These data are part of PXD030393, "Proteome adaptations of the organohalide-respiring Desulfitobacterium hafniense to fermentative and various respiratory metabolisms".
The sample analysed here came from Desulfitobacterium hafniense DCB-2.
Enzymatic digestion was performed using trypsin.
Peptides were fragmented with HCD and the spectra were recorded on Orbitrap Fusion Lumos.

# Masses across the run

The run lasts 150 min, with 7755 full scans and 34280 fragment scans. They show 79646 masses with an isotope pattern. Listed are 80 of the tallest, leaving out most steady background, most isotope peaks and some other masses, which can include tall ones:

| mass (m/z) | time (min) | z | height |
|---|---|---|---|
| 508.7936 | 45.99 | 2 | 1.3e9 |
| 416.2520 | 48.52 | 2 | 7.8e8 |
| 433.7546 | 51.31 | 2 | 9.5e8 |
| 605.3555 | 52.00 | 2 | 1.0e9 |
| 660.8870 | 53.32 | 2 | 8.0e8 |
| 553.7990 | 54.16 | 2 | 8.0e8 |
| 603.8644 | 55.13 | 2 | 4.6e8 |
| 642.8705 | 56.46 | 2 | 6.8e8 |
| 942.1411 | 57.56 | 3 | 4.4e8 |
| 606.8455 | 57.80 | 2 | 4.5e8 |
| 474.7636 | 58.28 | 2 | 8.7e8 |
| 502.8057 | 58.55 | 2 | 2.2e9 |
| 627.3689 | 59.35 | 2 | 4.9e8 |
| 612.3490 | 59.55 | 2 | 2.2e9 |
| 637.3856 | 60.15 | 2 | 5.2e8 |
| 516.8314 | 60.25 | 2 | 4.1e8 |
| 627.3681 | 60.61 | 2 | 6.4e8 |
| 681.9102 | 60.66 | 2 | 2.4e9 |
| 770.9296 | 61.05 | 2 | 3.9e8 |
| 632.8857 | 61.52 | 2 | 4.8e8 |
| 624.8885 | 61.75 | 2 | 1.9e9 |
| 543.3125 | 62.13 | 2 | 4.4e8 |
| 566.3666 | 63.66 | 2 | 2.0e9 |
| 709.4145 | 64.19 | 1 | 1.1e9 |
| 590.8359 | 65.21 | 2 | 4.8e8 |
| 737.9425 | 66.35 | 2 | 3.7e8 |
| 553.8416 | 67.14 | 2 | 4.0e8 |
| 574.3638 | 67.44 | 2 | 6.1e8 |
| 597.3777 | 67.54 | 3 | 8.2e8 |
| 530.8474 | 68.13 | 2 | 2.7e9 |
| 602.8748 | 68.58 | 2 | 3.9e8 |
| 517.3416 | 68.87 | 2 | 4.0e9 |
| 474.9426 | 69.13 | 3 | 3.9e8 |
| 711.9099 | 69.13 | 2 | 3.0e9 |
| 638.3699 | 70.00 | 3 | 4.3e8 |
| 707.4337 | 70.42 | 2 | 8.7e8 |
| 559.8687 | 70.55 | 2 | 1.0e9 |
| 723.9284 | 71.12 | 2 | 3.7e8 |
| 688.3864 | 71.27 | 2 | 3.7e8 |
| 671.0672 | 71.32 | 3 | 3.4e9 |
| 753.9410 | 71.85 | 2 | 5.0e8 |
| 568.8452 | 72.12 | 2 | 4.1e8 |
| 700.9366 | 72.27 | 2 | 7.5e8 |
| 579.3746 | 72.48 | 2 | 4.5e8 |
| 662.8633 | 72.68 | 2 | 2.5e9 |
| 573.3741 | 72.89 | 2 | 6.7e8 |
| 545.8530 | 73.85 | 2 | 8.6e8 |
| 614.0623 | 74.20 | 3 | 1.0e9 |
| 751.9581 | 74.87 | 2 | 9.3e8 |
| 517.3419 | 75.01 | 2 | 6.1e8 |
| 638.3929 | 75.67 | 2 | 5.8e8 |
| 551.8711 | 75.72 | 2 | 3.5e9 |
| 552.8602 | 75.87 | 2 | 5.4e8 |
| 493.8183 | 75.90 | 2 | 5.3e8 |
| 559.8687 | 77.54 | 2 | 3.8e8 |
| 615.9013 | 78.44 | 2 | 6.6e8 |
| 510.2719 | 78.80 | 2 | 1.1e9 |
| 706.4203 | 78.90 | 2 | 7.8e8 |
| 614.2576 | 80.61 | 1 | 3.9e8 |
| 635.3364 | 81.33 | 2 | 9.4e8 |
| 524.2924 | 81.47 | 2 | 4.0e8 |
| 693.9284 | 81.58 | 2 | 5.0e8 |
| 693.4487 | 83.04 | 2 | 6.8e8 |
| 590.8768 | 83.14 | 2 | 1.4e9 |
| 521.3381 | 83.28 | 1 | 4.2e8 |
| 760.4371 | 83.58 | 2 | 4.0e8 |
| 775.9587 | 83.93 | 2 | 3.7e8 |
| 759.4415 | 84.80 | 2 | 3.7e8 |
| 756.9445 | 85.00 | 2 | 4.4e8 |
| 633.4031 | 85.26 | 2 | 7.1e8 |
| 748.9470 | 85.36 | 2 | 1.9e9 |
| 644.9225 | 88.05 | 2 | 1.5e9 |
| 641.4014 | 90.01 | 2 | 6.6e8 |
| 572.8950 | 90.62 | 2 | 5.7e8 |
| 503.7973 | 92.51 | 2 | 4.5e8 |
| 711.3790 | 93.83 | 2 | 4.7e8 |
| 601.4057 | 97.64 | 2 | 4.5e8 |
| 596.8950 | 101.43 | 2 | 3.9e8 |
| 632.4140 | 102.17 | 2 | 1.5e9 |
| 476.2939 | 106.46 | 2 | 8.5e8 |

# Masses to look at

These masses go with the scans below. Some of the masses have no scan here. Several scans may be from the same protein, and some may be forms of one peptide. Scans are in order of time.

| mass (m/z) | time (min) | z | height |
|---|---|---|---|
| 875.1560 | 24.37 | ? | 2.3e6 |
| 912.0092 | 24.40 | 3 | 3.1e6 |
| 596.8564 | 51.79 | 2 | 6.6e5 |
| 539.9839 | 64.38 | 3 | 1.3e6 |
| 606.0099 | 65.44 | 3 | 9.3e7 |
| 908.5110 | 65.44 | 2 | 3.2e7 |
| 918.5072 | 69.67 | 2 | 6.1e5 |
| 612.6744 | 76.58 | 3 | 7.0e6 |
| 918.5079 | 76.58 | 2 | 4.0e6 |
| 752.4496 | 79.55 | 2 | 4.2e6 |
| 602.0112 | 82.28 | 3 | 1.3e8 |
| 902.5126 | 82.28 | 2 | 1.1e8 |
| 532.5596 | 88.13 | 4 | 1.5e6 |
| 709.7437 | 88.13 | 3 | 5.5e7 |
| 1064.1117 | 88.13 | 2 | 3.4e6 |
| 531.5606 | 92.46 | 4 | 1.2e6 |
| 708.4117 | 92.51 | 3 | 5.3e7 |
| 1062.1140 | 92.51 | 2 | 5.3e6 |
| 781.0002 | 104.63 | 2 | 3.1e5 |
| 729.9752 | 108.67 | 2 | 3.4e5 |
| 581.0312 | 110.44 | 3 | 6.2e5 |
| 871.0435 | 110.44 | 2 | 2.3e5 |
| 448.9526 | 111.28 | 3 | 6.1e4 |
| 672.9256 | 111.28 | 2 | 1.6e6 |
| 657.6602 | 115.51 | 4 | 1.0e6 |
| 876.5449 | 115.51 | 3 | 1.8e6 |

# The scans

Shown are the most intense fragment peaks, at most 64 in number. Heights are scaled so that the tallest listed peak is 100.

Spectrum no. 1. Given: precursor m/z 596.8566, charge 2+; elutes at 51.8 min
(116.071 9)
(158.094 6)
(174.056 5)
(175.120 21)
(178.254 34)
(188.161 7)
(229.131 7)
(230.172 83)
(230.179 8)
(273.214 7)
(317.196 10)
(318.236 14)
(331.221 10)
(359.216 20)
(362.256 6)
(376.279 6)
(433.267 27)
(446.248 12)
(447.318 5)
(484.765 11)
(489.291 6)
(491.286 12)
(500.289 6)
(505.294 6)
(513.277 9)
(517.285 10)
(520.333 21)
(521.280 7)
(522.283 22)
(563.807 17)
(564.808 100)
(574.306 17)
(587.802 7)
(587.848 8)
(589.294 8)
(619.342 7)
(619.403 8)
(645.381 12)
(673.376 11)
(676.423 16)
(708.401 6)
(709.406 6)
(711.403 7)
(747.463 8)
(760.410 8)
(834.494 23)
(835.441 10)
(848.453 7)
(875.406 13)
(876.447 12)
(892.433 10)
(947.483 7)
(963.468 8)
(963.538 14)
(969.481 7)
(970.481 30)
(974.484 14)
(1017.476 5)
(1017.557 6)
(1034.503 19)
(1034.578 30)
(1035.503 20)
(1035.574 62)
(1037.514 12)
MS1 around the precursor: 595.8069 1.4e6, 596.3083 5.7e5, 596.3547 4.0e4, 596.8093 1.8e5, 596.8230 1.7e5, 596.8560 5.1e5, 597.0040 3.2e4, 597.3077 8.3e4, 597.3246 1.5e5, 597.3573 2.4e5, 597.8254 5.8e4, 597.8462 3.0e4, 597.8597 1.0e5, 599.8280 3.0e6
Peptide matches:
  (tmt)-ESAGVSGK(tmt) - 0.99
From: Nicotinate-nucleotide--dimethylbenzimidazole phosphoribosyltransferase (cobT, B8G2F3)
Interpreted peaks:
- 230.172: intact tag
- 834.494: y7
- 520.333: y3
- 359.216: b1
- 574.306: b4
- 676.423: y5
- 645.381: a5
- 446.248: b2
- 673.376: b5
- 331.221: a1
- 517.285: b3
- 587.848: precursor-H2O^2
- 747.463: y6
- 760.410: b6
- 619.403: y4
- 489.291: a3
- 376.279: y1

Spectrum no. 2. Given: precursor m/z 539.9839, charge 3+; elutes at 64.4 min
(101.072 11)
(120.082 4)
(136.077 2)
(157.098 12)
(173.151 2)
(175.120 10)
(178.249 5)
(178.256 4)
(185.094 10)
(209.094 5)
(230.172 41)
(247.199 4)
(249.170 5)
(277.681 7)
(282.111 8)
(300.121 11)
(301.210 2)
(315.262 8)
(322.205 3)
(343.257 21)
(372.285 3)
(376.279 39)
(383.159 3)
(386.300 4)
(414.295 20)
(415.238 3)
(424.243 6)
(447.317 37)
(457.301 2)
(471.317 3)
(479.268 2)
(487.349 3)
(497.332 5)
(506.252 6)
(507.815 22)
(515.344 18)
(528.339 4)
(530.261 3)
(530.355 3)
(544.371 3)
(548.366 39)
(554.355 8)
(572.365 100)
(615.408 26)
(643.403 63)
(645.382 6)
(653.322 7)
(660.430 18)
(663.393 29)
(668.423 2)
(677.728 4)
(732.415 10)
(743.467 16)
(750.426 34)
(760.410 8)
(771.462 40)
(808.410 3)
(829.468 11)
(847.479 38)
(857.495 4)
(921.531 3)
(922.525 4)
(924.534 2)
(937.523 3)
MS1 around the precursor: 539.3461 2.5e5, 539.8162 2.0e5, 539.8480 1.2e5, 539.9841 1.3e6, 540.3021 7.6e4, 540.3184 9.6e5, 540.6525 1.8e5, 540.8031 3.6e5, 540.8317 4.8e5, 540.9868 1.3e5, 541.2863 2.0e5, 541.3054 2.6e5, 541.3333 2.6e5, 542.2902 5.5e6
Peptide matches:
  (tmt)-LATGAQPSDTAK(tmt) - 0.99
From: Small ribosomal subunit protein bS16 (rpsP, B8FRL6)
Interpreted peaks:
- 572.365: b4
- 643.403: b5
- 230.172: intact tag
- 771.462: b6
- 548.366: y3
- 376.279: y1
- 847.479: y6
- 447.317: y2
- 750.426: y5
- 663.393: y4
- 615.408: a5
- 343.257: b1
- 414.295: b2
- 515.344: b3
- 743.467: a6
- 157.098: PS-CO internal
- 300.121: PSD internal
- 101.072: imm Q
- 829.468: y6-H2O
- 185.094: PS internal
- 732.415: y5-H2O
- 554.355: b4-H2O
- 315.262: a1
- 282.111: PSD-H2O internal
- 424.243: y6^2
- 645.382: y4-H2O
- 497.332: b3-H2O
- 386.300: a2
- 544.371: a4
- 415.238: y6-H2O^2
- 487.349: a3
- 530.355: y3-H2O
- 479.268: y7-H2O^2

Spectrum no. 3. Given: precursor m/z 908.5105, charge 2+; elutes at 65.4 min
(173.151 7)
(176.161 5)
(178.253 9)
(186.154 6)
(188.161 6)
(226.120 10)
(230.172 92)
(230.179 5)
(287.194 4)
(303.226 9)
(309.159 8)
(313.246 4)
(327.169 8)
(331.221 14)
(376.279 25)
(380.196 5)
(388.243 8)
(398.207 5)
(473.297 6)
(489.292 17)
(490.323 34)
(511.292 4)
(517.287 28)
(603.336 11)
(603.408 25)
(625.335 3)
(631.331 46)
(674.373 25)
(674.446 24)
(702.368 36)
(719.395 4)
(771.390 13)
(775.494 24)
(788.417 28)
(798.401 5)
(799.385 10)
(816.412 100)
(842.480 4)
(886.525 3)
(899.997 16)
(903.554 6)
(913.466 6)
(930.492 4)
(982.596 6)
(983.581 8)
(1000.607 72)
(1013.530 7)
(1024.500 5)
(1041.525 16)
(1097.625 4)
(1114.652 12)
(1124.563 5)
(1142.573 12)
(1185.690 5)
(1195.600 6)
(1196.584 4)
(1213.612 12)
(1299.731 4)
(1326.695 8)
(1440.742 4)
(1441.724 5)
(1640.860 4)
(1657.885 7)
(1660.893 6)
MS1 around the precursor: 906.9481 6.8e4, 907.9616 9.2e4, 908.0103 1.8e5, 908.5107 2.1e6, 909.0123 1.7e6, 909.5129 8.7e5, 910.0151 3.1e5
Peptide matches:
  (tmt)-TGENANPQTALNK(tmt) - 0.99
From: Putative K(+)-stimulated pyrophosphate-energized sodium pump (hppA, B8FXV7)
Interpreted peaks:
- 816.412: b6
- 230.172: intact tag
- 1000.607: y7
- 631.331: b4
- 702.368: b5
- 490.323: y2
- 517.287: b3
- 788.417: a6
- 674.373: a5
- 376.279: y1
- 603.408: y3
- 775.494: y5
- 674.446: y4
- 489.292: a3
- 1041.525: b8
- 899.997: precursor-NH3^2
- 331.221: b1
- 1114.652: y8
- 1213.612: b10
- 1142.573: b9
- 603.336: a4
- 226.120: PQ internal
- 799.385: b6-NH3
- 303.226: a1
- 327.169: PQT internal
- 388.243: b2
- 309.159: PQT-H2O internal
- 983.581: y7-NH3
- 1326.695: b11
- 1013.530: a8
- 903.554: y6
- 1195.600: b10-H2O
- 473.297: y2-NH3
- 982.596: y7-H2O
- 913.466: b7
- 1185.690: y9
- 1124.563: b9-H2O
- 1024.500: b8-NH3
- 798.401: b6-H2O
- 398.207: PQTA internal
- 1299.731: y10
- 1440.742: b12
- 1097.625: y8-NH3
- 1196.584: b10-NH3
- 511.292: PQTAL internal
- 886.525: y6-NH3
- 625.335: PQTALN internal

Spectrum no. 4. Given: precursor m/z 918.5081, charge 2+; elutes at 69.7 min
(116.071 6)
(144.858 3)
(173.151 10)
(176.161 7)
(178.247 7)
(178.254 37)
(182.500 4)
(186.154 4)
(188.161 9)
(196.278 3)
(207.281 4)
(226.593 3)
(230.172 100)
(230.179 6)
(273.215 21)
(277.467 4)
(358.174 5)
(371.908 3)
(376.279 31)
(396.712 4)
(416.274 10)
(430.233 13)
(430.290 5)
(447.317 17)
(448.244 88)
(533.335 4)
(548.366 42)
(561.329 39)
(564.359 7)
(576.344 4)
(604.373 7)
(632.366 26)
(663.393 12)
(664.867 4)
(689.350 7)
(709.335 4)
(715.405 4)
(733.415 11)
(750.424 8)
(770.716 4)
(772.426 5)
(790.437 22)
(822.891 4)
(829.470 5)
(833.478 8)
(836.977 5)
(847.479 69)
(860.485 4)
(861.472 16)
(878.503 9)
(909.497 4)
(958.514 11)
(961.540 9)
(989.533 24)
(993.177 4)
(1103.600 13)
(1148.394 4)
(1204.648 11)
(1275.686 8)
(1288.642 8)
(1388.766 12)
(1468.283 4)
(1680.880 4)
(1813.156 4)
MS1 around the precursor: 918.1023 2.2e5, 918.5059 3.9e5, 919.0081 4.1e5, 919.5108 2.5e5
Against scan 2, the neutral mass is about 218.07 Da heavier. The peaks in common include that scan's y1, y2, y3, y4, y5 and y6. Moved by the same mass: scan 2's b1 to 561.329 (b2 here), b2 to 632.366 (b3 here), b3 to 733.415 (b4 here), b4 to 790.437 (b5 here), b5 to 861.472 (b6 here).
Peptide matches:
  (tmt)-W(diox)LATGAQPSDTAK(tmt) - 0.90
From: Small ribosomal subunit protein bS16 (rpsP, B8FRL6)
Interpreted peaks:
- 230.172: intact tag
- 448.244: b1
- 847.479: y6
- 548.366: y3
- 561.329: b2
- 376.279: y1
- 632.366: b3
- 989.533: b7
- 790.437: b5
- 447.317: y2
- 861.472: b6
- 1103.600: y9
- 663.393: y4
- 1388.766: y12
- 1204.648: y10
- 733.415: b4
- 958.514: y7-NH3
- 961.540: a7
- 1275.686: y11
- 1288.642: b10
- 750.424: y5
- 833.478: a6
- 604.373: a3
- 772.426: b5-H2O
- 829.470: y6-H2O
- 358.174: TGAQ internal
- 430.290: y2-NH3
- 909.497: precursor-H2O^2
- 533.335: a2
- 715.405: b4-H2O

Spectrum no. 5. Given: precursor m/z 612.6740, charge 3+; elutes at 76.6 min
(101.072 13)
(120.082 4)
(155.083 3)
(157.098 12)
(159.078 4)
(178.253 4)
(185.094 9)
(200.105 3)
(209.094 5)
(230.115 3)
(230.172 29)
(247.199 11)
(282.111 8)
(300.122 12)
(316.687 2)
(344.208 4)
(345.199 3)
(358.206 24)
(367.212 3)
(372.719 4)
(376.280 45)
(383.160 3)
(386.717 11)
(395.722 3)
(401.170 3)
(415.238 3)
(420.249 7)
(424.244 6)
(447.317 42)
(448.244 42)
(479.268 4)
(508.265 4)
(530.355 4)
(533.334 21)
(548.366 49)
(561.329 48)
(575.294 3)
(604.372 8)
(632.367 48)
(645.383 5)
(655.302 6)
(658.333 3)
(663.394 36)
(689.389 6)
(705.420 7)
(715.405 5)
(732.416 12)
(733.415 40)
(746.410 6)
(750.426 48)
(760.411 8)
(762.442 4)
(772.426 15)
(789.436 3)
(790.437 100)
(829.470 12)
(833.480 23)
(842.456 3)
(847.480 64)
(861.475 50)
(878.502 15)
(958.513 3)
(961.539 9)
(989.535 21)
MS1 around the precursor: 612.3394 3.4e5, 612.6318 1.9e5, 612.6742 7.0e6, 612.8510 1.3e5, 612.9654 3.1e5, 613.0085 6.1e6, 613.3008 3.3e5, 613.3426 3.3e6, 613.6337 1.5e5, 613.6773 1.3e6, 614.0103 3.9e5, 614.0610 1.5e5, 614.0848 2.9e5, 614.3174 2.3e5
Same neutral mass as scan 4, in a different charge state, but 7 min later. The peaks in common include scan 4's b6, b7, y1, y2, y3, y4, y5 and y6.
Peptide matches:
  (tmt)-W(diox)LATGAQPSDTAK(tmt) - 0.90
From: Small ribosomal subunit protein bS16 (rpsP, B8FRL6)
Interpreted peaks:
- 790.437: b5
- 847.480: y6
- 861.475: b6
- 548.366: y3
- 632.367: b3
- 750.426: y5
- 561.329: b2
- 376.280: y1
- 448.244: b1
- 447.317: y2
- 733.415: b4
- 663.394: y4
- 230.172: intact tag
- 833.480: a6
- 533.334: a2
- 989.535: b7
- 772.426: b5-H2O
- 101.072: imm Q
- 732.416: y5-H2O
- 157.098: PS-CO internal
- 300.122: PSD internal
- 829.470: y6-H2O
- 185.094: PS internal
- 961.539: a7
- 604.372: a3
- 282.111: PSD-H2O internal
- 420.249: a1
- 705.420: a4
- 424.244: y6^2
- 715.405: b4-H2O
- 645.383: y4-H2O
- 762.442: a5
- 159.078: TG internal
- 479.268: y7-H2O^2
- 530.355: y3-H2O
- 958.513: y7-NH3
- 401.170: PSDT internal
- 200.105: AQ internal
- 415.238: y6-H2O^2
- 230.115: ATG internal

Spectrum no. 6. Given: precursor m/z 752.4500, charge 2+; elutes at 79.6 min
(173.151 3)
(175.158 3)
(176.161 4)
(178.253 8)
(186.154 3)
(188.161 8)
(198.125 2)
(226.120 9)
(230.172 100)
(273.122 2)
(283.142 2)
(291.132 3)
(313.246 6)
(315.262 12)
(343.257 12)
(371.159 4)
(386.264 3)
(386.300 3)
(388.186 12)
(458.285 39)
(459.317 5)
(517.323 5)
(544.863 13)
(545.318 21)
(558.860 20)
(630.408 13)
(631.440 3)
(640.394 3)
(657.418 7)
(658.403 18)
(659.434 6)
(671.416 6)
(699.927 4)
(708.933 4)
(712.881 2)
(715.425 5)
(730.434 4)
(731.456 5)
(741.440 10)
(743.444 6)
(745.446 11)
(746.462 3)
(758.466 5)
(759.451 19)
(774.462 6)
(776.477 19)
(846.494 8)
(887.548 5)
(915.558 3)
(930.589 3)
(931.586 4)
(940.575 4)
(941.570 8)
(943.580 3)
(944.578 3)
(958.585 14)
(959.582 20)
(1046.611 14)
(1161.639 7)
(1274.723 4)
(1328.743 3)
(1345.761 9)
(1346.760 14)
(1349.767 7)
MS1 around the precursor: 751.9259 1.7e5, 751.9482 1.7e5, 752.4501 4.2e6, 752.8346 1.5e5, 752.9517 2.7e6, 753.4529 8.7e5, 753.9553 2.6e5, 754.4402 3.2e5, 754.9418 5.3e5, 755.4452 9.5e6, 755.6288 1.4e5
Peptide matches:
  (tmt)-LDSLTK(tmt)PQGS - 0.99
From: Nicotinate-nucleotide--dimethylbenzimidazole phosphoribosyltransferase (cobT, B8G2F3)
Interpreted peaks:
- 230.172: intact tag
- 458.285: b2
- 545.318: b3
- 959.582: y7
- 558.860: b6^2
- 759.451: b5
- 658.403: b4
- 1046.611: y8
- 630.408: a4
- 315.262: a1
- 388.186: y4
- 343.257: b1
- 745.446: y5
- 741.440: b5-H2O
- 226.120: PQ internal
- 846.494: y6
- 941.570: y7-H2O
- 1161.639: y9
- 671.416: b8^2
- 743.444: precursor-H2O^2
- 659.434: SLTK(tmt) internal
- 517.323: a3
- 731.456: a5
- 459.317: TK(tmt) internal
- 699.927: b9^2
- 371.159: y4-NH3
- 640.394: b4-H2O
- 291.132: y3
- 283.142: PQG internal
- 273.122: y3-H2O
- 198.125: PQ-CO internal

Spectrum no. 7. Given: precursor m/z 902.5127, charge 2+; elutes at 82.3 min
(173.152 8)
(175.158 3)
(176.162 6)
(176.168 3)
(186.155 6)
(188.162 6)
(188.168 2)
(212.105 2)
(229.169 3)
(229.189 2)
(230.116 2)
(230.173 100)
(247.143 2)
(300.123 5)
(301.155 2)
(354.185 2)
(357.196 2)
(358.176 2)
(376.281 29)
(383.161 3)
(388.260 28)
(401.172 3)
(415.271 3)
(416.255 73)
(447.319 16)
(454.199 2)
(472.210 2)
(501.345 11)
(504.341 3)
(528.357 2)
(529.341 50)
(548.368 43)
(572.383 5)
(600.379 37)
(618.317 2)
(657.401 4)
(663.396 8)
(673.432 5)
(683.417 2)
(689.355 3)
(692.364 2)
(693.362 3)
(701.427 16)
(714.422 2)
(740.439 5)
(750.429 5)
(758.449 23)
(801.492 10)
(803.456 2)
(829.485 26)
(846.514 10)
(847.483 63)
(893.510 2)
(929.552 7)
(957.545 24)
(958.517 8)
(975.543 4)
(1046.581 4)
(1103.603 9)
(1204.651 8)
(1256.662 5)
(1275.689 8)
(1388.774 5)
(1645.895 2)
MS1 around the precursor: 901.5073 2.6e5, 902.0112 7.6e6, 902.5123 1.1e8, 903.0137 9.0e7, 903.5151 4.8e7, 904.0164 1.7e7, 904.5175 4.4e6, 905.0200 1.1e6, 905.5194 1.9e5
Compared with scan 5, this peptide measures about 31.99 Da lighter. Shared peaks include scan 5's y1, y2, y3, y4, y5 and y6. Shifted by that mass: that scan's b1 to 416.255, b2 to 529.341, b3 to 600.379, b4 to 701.427, b5 to 758.449.
Peptide matches:
  (tmt)-WLATGAQPSDTAK(tmt) - 0.99
From: Small ribosomal subunit protein bS16 (rpsP, B8FRL6)
Interpreted peaks:
- 230.173: intact tag
- 416.255: b1
- 847.483: y6
- 529.341: b2
- 548.368: y3
- 600.379: b3
- 376.281: y1
- 388.260: a1
- 829.485: b6
- 957.545: b7
- 758.449: b5
- 701.427: b4
- 447.319: y2
- 501.345: a2
- 801.492: a6
- 1103.603: y9
- 663.396: y4
- 1204.651: y10
- 958.517: y7-NH3
- 1275.689: y11
- 929.552: a7
- 750.429: y5
- 572.383: a3
- 1388.774: y12
- 1256.662: b10
- 300.123: PSD internal
- 673.432: a4
- 740.439: b5-H2O
- 1046.581: y8
- 975.543: y7
- 401.172: PSDT internal
- 301.155: ATGA internal
- 683.417: b4-H2O
- 472.210: PSDTA internal
- 358.176: TGAQ internal
- 230.116: ATG internal
- 212.105: ATG-H2O internal
- 893.510: precursor-H2O^2

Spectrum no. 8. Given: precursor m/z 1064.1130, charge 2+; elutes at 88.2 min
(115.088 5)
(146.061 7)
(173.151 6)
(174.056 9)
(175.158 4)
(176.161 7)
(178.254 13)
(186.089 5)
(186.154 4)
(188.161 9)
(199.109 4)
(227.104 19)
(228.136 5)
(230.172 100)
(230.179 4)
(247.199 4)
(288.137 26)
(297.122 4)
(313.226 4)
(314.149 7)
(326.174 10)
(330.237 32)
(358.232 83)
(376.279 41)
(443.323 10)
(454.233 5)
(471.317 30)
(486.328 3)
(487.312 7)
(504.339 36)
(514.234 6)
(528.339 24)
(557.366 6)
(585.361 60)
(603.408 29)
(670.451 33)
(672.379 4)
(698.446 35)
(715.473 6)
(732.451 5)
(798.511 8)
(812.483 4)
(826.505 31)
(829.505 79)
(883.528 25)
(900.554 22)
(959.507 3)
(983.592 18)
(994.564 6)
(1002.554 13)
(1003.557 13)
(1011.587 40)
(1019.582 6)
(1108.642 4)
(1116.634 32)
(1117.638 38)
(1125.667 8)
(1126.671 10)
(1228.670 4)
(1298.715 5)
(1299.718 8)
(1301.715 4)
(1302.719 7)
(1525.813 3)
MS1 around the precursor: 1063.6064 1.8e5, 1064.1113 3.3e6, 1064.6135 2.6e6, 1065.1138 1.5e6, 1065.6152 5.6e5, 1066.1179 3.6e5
Peptide matches:
  (tmt)-QLGGIQGQPW(kyn)PEVQK(tmt) - 0.90
From: Nicotinate-nucleotide--dimethylbenzimidazole phosphoribosyltransferase (cobT, B8G2F3)
Interpreted peaks:
- 230.172: intact tag
- 358.232: b1
- 829.505: y5
- 585.361: b4
- 376.279: y1
- 1011.587: b8
- 1117.638: y7+i
- 504.339: y2
- 698.446: b5
- 670.451: a5
- 1116.634: y7
- 330.237: a1
- 826.505: b6
- 471.317: b2
- 603.408: y3
- 288.137: PW(kyn) internal
- 883.528: b7
- 528.339: b3
- 227.104: PE internal
- 983.592: a8
- 1003.557: y6-NH3+i
- 1002.554: y6-NH3
- 326.174: PEV internal
- 443.323: a2
- 1299.718: b10+i
- 798.511: a6
- 314.149: QGQ internal
- 487.312: y2-NH3
- 557.366: a4
- 1019.582: y6
- 514.234: PW(kyn)PE internal
- 994.564: b8-NH3
- 228.136: VQ internal
- 1298.715: b10
- 186.089: QG internal
- 454.233: PEVQ internal
- 732.451: y4
- 1108.642: b9
- 812.483: y5-NH3
- 1301.715: y9
- 199.109: PE-CO internal
- 486.328: y2-H2O

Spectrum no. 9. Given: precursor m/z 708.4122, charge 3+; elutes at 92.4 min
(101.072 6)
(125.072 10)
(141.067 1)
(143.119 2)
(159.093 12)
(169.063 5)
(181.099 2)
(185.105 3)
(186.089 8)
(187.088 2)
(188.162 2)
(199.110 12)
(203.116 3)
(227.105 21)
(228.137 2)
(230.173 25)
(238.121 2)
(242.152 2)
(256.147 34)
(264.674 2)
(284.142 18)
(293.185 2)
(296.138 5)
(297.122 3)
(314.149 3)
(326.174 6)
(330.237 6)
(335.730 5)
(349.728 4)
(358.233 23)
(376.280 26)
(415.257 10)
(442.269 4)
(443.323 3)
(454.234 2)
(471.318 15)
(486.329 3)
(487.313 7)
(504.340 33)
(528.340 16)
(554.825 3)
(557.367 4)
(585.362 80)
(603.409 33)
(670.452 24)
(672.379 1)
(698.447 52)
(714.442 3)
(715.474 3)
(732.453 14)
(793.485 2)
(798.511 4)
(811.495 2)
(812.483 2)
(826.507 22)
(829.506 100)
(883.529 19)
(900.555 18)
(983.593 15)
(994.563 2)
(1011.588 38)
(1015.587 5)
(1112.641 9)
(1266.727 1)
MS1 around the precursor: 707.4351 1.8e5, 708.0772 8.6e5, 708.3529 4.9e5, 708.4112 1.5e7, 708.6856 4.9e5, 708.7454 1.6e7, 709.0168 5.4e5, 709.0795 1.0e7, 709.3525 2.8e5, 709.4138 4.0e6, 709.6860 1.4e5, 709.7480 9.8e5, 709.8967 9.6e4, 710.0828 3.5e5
Against scan 8, this peptide measures about 4.00 Da lighter. Shared peaks include that scan's b6, b7, b8, y1, y2, y3, y4 and y5. Moved by the same mass: scan 8's y6 to 1015.587, y7 to 1112.641.
Peptide matches:
  (tmt)-QLGGIQGQPWPEVQK(tmt) - 0.99
From: Nicotinate-nucleotide--dimethylbenzimidazole phosphoribosyltransferase (cobT, B8G2F3)
Interpreted peaks:
- 829.506: y5
- 585.362: b4
- 698.447: b5
- 1011.588: b8
- 256.147: PW-CO internal
- 504.340: y2
- 603.409: y3
- 376.280: y1
- 230.173: intact tag
- 670.452: a5
- 358.233: b1
- 826.507: b6
- 227.105: PE internal
- 883.529: b7
- 284.142: PW internal
- 528.340: b3
- 983.593: a8
- 471.318: b2
- 732.453: y4
- 199.110: PE-CO internal
- 159.093: imm W
- 415.257: y5^2
- 1112.641: y7
- 186.089: QG internal
- 487.313: y2-NH3
- 326.174: PEV internal
- 330.237: a1
- 101.072: imm Q
- 1015.587: y6
- 798.511: a6
- 557.367: a4
- 443.323: a2
- 314.149: QGQ internal
- 714.442: y4-H2O
- 486.329: y2-H2O
- 994.563: b8-NH3
- 812.483: y5-NH3
- 454.234: PEVQ internal
- 242.152: IQ internal
- 228.137: VQ internal
- 811.495: y5-H2O

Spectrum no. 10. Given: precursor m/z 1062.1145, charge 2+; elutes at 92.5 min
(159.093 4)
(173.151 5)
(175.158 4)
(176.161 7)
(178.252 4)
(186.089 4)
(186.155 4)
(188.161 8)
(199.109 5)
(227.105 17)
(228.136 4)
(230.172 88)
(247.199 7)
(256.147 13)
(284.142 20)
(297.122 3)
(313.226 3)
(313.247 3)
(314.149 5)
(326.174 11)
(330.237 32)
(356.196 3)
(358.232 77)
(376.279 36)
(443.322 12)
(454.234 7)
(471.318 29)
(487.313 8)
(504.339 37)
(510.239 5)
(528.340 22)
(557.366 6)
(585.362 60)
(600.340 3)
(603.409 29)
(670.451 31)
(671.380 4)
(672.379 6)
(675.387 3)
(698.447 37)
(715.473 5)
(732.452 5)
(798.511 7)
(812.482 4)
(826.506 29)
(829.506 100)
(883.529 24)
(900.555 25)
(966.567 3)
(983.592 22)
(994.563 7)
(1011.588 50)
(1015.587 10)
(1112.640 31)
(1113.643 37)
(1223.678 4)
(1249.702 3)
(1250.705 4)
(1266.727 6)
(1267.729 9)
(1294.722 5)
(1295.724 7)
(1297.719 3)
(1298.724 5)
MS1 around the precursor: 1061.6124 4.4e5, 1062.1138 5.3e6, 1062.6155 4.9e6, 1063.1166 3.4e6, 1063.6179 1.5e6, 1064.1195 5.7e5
Same neutral mass as scan 9, in a different charge state and at about the same time. The peaks in common include that scan's b8, y1, y2, y3, y4, y5, y6 and y7.
Peptide matches:
  (tmt)-QLGGIQGQPWPEVQK(tmt) - 0.99
From: Nicotinate-nucleotide--dimethylbenzimidazole phosphoribosyltransferase (cobT, B8G2F3)
Interpreted peaks:
- 829.506: y5
- 230.172: intact tag
- 358.232: b1
- 585.362: b4
- 1011.588: b8
- 1113.643: y7+i
- 698.447: b5
- 504.339: y2
- 376.279: y1
- 330.237: a1
- 1112.640: y7
- 670.451: a5
- 471.318: b2
- 826.506: b6
- 603.409: y3
- 883.529: b7
- 983.592: a8
- 528.340: b3
- 284.142: PW internal
- 227.105: PE internal
- 256.147: PW-CO internal
- 443.322: a2
- 326.174: PEV internal
- 1015.587: y6
- 1267.729: a10+i
- 487.313: y2-NH3
- 994.563: b8-NH3
- 798.511: a6
- 1295.724: b10+i
- 454.234: PEVQ internal
- 1266.727: a10
- 557.366: a4
- 732.452: y4
- 314.149: QGQ internal
- 199.109: PE-CO internal
- 1294.722: b10
- 510.239: PWPE internal
- 186.089: QG internal
- 812.482: y5-NH3
- 228.136: VQ internal
- 1223.678: y8-NH3
- 159.093: imm W
- 356.196: GGIQ internal
- 1297.719: y9

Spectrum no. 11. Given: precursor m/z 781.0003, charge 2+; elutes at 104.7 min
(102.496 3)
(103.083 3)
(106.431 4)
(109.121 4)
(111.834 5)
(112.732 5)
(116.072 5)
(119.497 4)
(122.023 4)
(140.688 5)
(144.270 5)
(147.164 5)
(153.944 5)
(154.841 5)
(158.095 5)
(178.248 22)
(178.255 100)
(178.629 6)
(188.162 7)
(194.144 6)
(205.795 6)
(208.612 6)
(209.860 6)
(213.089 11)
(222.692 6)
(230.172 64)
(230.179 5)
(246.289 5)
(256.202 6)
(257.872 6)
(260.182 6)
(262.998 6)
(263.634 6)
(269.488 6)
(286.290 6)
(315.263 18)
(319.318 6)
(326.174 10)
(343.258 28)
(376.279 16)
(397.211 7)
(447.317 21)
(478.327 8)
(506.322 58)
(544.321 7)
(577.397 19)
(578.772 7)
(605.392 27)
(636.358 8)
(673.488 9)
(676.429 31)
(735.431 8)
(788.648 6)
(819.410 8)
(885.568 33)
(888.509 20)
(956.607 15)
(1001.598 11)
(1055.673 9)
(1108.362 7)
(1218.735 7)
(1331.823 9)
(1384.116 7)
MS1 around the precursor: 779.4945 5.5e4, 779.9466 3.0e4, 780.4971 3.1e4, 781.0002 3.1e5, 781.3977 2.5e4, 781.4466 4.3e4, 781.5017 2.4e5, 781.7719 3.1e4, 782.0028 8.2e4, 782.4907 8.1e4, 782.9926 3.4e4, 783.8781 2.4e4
Peptide matches:
  (tmt)-LYVAPDLIAK(tmt) - 0.99
From: SbsA Ig-like domain-containing protein (Dhaf_1703, B8FPT5)
Interpreted peaks:
- 230.172: intact tag
- 506.322: b2
- 885.568: y6
- 676.429: b4
- 343.258: b1
- 605.392: b3
- 447.317: y2
- 888.509: b6
- 577.397: a3
- 315.263: a1
- 376.279: y1
- 956.607: y7
- 1001.598: b7
- 213.089: PD internal
- 326.174: PDL internal
- 1055.673: y8
- 673.488: y4
- 478.327: a2
- 397.211: APDL internal
- 1218.735: y9

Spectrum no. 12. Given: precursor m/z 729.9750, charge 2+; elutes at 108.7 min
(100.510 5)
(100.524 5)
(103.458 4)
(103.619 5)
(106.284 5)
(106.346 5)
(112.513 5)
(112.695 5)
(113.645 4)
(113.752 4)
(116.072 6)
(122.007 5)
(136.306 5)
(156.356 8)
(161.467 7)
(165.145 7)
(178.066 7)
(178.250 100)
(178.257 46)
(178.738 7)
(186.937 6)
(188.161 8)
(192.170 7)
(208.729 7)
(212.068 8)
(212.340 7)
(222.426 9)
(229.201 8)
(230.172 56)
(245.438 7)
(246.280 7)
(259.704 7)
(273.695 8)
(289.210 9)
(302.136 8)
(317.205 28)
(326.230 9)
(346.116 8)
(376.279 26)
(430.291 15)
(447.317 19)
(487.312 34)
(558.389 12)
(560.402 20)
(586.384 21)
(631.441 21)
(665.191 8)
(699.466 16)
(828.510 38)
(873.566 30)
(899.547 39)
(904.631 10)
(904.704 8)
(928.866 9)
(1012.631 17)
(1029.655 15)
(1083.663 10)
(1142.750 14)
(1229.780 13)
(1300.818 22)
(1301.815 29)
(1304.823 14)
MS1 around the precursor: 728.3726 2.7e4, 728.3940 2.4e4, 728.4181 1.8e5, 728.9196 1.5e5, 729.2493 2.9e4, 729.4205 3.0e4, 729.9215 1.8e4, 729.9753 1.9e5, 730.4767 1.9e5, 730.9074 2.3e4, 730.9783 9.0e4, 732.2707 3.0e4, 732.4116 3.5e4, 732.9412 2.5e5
Peptide matches:
  (tmt)-SLGVLEALAK(tmt) - 0.99
From: Nicotinate-nucleotide--dimethylbenzimidazole phosphoribosyltransferase (cobT, B8G2F3)
Interpreted peaks:
- 230.172: intact tag
- 899.547: b7
- 828.510: b6
- 487.312: b3
- 873.566: y6
- 317.205: b1
- 376.279: y1
- 631.441: y4
- 586.384: b4
- 560.402: y3
- 447.317: y2
- 1012.631: b8
- 699.466: b5
- 430.291: b2
- 1029.655: y8
- 1142.750: y9
- 558.389: a4
- 1083.663: b9
- 289.210: a1

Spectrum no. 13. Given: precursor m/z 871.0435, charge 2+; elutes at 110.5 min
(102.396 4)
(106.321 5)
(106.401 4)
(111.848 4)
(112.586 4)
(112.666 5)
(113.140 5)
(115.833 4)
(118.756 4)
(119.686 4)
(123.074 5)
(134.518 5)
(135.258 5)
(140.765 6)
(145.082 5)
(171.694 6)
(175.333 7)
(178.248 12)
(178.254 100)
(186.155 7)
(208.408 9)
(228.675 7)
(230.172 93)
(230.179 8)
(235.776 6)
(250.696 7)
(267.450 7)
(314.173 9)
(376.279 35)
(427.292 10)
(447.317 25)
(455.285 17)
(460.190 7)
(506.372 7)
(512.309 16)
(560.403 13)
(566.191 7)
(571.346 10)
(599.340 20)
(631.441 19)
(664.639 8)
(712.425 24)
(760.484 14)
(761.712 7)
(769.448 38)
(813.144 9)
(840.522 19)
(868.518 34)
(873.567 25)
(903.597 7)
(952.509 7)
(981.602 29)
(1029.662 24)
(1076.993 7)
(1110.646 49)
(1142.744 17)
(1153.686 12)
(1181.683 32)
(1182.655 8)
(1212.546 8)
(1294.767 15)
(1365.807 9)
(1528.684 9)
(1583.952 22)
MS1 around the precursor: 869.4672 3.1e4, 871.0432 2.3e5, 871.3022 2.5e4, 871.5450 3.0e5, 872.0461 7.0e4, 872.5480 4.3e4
Relative to scan 12, this peptide measures about 282.14 Da heavier. The peaks in common include that scan's y1, y2, y3, y4, y6, y8 and y9. Moved by the same mass: that scan's b1 to 599.340 (b4 here), b2 to 712.425 (b5 here), b3 to 769.448 (b6 here), b4 to 868.518 (b7 here), b5 to 981.602 (b8 here).
Peptide matches:
  (tmt)-PQGSLGVLEALAK(tmt) - 0.99
From: Nicotinate-nucleotide--dimethylbenzimidazole phosphoribosyltransferase (cobT, B8G2F3)
Interpreted peaks:
- 230.172: intact tag
- 1110.646: b9
- 769.448: b6
- 376.279: y1
- 868.518: b7
- 1181.683: b10
- 981.602: b8
- 447.317: y2
- 873.567: y6
- 712.425: b5
- 1029.662: y8
- 599.340: b4
- 631.441: y4
- 840.522: a7
- 455.285: b2
- 1142.744: y9
- 512.309: b3
- 1294.767: b11
- 760.484: y5
- 560.403: y3
- 1153.686: a10
- 571.346: a4
- 427.292: a2
- 1365.807: b12
- 314.173: LEA internal

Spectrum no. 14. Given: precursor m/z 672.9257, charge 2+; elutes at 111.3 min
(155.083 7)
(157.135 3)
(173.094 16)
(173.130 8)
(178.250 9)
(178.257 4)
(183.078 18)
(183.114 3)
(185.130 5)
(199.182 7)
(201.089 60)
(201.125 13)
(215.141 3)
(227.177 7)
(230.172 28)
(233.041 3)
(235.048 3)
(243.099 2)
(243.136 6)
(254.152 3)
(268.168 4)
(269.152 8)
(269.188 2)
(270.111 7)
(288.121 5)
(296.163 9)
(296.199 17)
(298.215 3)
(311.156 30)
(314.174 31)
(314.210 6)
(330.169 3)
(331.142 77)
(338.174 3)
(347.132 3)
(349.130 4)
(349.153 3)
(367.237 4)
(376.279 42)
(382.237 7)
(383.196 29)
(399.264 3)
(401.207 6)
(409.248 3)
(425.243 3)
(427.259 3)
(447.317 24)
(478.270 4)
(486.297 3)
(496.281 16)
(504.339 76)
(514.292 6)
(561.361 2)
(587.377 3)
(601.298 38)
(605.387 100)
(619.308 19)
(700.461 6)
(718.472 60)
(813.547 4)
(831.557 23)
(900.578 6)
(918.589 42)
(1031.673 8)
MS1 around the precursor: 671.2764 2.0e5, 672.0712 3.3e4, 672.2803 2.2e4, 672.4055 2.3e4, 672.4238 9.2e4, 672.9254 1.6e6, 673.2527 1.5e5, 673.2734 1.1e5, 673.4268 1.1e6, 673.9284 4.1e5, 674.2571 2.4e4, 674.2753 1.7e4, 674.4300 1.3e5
Peptide matches:
  EALLSLLTGAK(tmt) - 0.99
From: Nicotinate-nucleotide--dimethylbenzimidazole phosphoribosyltransferase (cobT, B8G2F3)
Interpreted peaks:
- 605.387: y4
- 504.339: y3
- 718.472: y5
- 201.089: b2
- 376.279: y1
- 918.589: y7
- 314.174: b3
- 230.172: intact tag
- 447.317: y2
- 831.557: y6
- 183.078: b2-H2O
- 296.199: LLS-H2O internal
- 173.094: a2
- 496.281: b5-H2O
- 201.125: LS internal
- 296.163: b3-H2O
- 173.130: LS-CO internal
- 1031.673: y8
- 199.182: LL-CO internal
- 227.177: LL internal
- 314.210: LLS internal
- 514.292: b5
- 700.461: y5-H2O
- 900.578: y7-H2O
- 185.130: AL internal
- 813.547: y6-H2O
- 183.114: LS-H2O internal
- 587.377: y4-H2O
- 427.259: b4
- 486.297: a5
- 157.135: AL-CO internal
- 409.248: b4-H2O
- 298.215: ALL internal
- 215.141: LT internal
- 399.264: a4

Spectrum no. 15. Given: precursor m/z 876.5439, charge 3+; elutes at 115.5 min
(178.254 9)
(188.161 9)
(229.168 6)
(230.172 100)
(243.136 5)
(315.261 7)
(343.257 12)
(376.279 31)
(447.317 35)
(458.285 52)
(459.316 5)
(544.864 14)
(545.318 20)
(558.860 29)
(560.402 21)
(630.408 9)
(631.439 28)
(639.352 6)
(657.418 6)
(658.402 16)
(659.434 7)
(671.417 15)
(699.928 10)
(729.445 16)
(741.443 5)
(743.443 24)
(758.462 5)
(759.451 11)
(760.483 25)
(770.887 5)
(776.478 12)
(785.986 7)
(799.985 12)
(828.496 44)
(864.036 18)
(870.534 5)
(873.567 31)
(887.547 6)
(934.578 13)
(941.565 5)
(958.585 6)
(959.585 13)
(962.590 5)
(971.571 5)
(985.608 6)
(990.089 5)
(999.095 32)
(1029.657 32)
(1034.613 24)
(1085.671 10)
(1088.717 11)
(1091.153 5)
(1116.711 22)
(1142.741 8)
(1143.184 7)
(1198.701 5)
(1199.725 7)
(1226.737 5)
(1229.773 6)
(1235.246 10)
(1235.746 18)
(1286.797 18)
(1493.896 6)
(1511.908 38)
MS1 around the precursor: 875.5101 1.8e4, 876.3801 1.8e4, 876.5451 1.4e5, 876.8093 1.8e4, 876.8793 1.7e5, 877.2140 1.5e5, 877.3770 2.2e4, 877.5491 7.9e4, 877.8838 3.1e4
Compared with scan 13, this peptide measures about 886.54 Da heavier. Recurring here: scan 13's y1, y2, y3, y4, y5, y6, y8 and y9.
Peptide matches:
  (tmt)-LDSLTK(tmt)PQGSLGVLEALAK(tmt) - 0.99
From: Nicotinate-nucleotide--dimethylbenzimidazole phosphoribosyltransferase (cobT, B8G2F3)
Interpreted peaks:
- 230.172: intact tag
- 458.285: b2
- 828.496: b12^2
- 1511.908: y13
- 447.317: y2
- 1029.657: y8
- 999.095: b15^2
- 376.279: y1
- 873.567: y6
- 558.860: b6^2
- 631.439: y4
- 760.483: y5
- 743.443: b10^2
- 1034.613: b16^2
- 1116.711: b6
- 560.402: y3
- 545.318: b3
- 1286.797: y11
- 658.402: b4
- 671.417: b8^2
- 934.578: b14^2
- 343.257: b1
- 799.985: b11^2
- 759.451: b5
- 1088.717: a6
- 699.928: b9^2
- 1085.671: y17^2
- 630.408: a4
- 1142.741: y9
- 315.261: a1
- 659.434: SLTK(tmt) internal
- 1143.184: y18^2
- 1493.896: y13-H2O
- 1229.773: y10
- 985.608: y15^2
- 1091.153: b17^2
- 870.534: precursor-H2O^3
- 741.443: b5-H2O
- 459.316: TK(tmt) internal
- 990.089: b15-H2O^2
- 243.136: LE internal

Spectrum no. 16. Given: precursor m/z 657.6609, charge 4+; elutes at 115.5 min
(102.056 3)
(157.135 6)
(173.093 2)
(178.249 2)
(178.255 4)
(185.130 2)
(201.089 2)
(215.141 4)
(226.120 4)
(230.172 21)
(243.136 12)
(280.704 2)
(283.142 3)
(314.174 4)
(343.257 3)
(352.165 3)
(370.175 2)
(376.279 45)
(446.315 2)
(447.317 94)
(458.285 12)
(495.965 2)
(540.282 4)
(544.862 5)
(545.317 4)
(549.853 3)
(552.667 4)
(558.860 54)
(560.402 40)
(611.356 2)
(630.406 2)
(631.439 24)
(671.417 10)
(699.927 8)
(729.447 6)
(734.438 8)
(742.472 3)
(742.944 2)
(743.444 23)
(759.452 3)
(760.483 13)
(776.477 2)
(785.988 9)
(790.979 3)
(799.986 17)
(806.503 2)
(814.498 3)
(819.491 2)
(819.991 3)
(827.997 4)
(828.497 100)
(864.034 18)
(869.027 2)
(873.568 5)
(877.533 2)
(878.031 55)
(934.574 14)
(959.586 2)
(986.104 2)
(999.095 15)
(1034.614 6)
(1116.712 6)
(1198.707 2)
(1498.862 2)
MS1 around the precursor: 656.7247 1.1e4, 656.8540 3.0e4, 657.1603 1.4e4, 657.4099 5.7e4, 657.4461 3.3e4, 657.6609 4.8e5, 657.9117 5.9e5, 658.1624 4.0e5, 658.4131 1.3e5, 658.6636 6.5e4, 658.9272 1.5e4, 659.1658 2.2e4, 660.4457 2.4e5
Same neutral mass as scan 15, at another charge and at about the same time. Shared peaks include scan 15's b15^2, b16^2, y1, y2, y3, y4, y5 and y6.
Peptide matches:
  (tmt)-LDSLTK(tmt)PQGSLGVLEALAK(tmt) - 0.99
From: Nicotinate-nucleotide--dimethylbenzimidazole phosphoribosyltransferase (cobT, B8G2F3)
Interpreted peaks:
- 828.497: b12^2
- 447.317: y2
- 878.031: b13^2
- 558.860: b6^2
- 376.279: y1
- 560.402: y3
- 631.439: y4
- 743.444: b10^2
- 230.172: intact tag
- 799.986: b11^2
- 999.095: b15^2
- 934.574: b14^2
- 760.483: y5
- 243.136: LE internal
- 458.285: b2
- 671.417: b8^2
- 734.438: b10-H2O^2
- 699.927: b9^2
- 1034.614: b16^2
- 1116.712: b6
- 157.135: AL-CO internal
- 873.568: y6
- 215.141: LT internal
- 545.317: b3
- 314.174: LEA internal
- 226.120: PQ internal
- 540.282: PQGSLG internal
- 343.257: b1
- 759.452: b5
- 819.991: b12-NH3^2
- 283.142: PQG internal
- 102.056: imm E
- 790.979: b11-H2O^2
- 742.472: y5-H2O
- 549.853: b6-H2O^2
- 185.130: AL internal
- 370.175: PQGS internal
- 201.089: EA internal
- 173.093: EA-CO internal
- 819.491: b12-H2O^2
- 869.027: b13-H2O^2
- 280.704: y3^2

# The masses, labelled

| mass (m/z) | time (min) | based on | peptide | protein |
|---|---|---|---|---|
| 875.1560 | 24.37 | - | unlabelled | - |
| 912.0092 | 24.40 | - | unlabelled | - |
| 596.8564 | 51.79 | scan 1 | (tmt)-ESAGVSGK(tmt) | cobT |
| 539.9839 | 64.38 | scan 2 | (tmt)-LATGAQPSDTAK(tmt) | rpsP |
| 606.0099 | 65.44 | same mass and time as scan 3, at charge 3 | (tmt)-TGENANPQTALNK(tmt) | hppA |
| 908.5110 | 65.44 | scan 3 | (tmt)-TGENANPQTALNK(tmt) | hppA |
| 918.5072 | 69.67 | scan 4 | (tmt)-W(diox)LATGAQPSDTAK(tmt) | rpsP |
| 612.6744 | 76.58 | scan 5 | (tmt)-W(diox)LATGAQPSDTAK(tmt) | rpsP |
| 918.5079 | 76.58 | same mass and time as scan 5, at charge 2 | (tmt)-W(diox)LATGAQPSDTAK(tmt) | rpsP |
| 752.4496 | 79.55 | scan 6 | (tmt)-LDSLTK(tmt)PQGS | cobT |
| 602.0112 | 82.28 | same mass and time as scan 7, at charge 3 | (tmt)-WLATGAQPSDTAK(tmt) | rpsP |
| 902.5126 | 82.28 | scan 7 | (tmt)-WLATGAQPSDTAK(tmt) | rpsP |
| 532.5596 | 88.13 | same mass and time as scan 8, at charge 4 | (tmt)-QLGGIQGQPW(kyn)PEVQK(tmt) | cobT |
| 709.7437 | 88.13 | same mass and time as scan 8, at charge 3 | (tmt)-QLGGIQGQPW(kyn)PEVQK(tmt) | cobT |
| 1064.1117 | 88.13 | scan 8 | (tmt)-QLGGIQGQPW(kyn)PEVQK(tmt) | cobT |
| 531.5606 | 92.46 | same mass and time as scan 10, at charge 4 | (tmt)-QLGGIQGQPWPEVQK(tmt) | cobT |
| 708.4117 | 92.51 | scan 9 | (tmt)-QLGGIQGQPWPEVQK(tmt) | cobT |
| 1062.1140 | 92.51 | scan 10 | (tmt)-QLGGIQGQPWPEVQK(tmt) | cobT |
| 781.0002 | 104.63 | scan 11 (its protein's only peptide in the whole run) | (tmt)-LYVAPDLIAK(tmt) | SbsA Ig-like domain-containing protein (B8FPT5) (rests on one peptide) |
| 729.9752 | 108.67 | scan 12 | (tmt)-SLGVLEALAK(tmt) | cobT |
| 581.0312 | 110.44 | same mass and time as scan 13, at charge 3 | (tmt)-PQGSLGVLEALAK(tmt) | cobT |
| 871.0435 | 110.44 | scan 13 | (tmt)-PQGSLGVLEALAK(tmt) | cobT |
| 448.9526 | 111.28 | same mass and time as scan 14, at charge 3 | EALLSLLTGAK(tmt) | cobT |
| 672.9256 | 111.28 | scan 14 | EALLSLLTGAK(tmt) | cobT |
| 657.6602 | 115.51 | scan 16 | (tmt)-LDSLTK(tmt)PQGSLGVLEALAK(tmt) | cobT |
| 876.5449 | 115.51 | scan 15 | (tmt)-LDSLTK(tmt)PQGSLGVLEALAK(tmt) | cobT |

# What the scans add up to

- Scans 1, 6, 8, 9, 10, 12, 13, 14, 15 and 16: 7 peptides of Nicotinate-nucleotide--dimethylbenzimidazole phosphoribosyltransferase (cobT, B8G2F3). These scans cover residues 44-77, 165-175 and 360-367 of its 368 residues.
- Scans 2, 4, 5 and 7: 2 peptides of Small ribosomal subunit protein bS16 (rpsP, B8FRL6). These scans cover residues 59-71 of its 88 residues.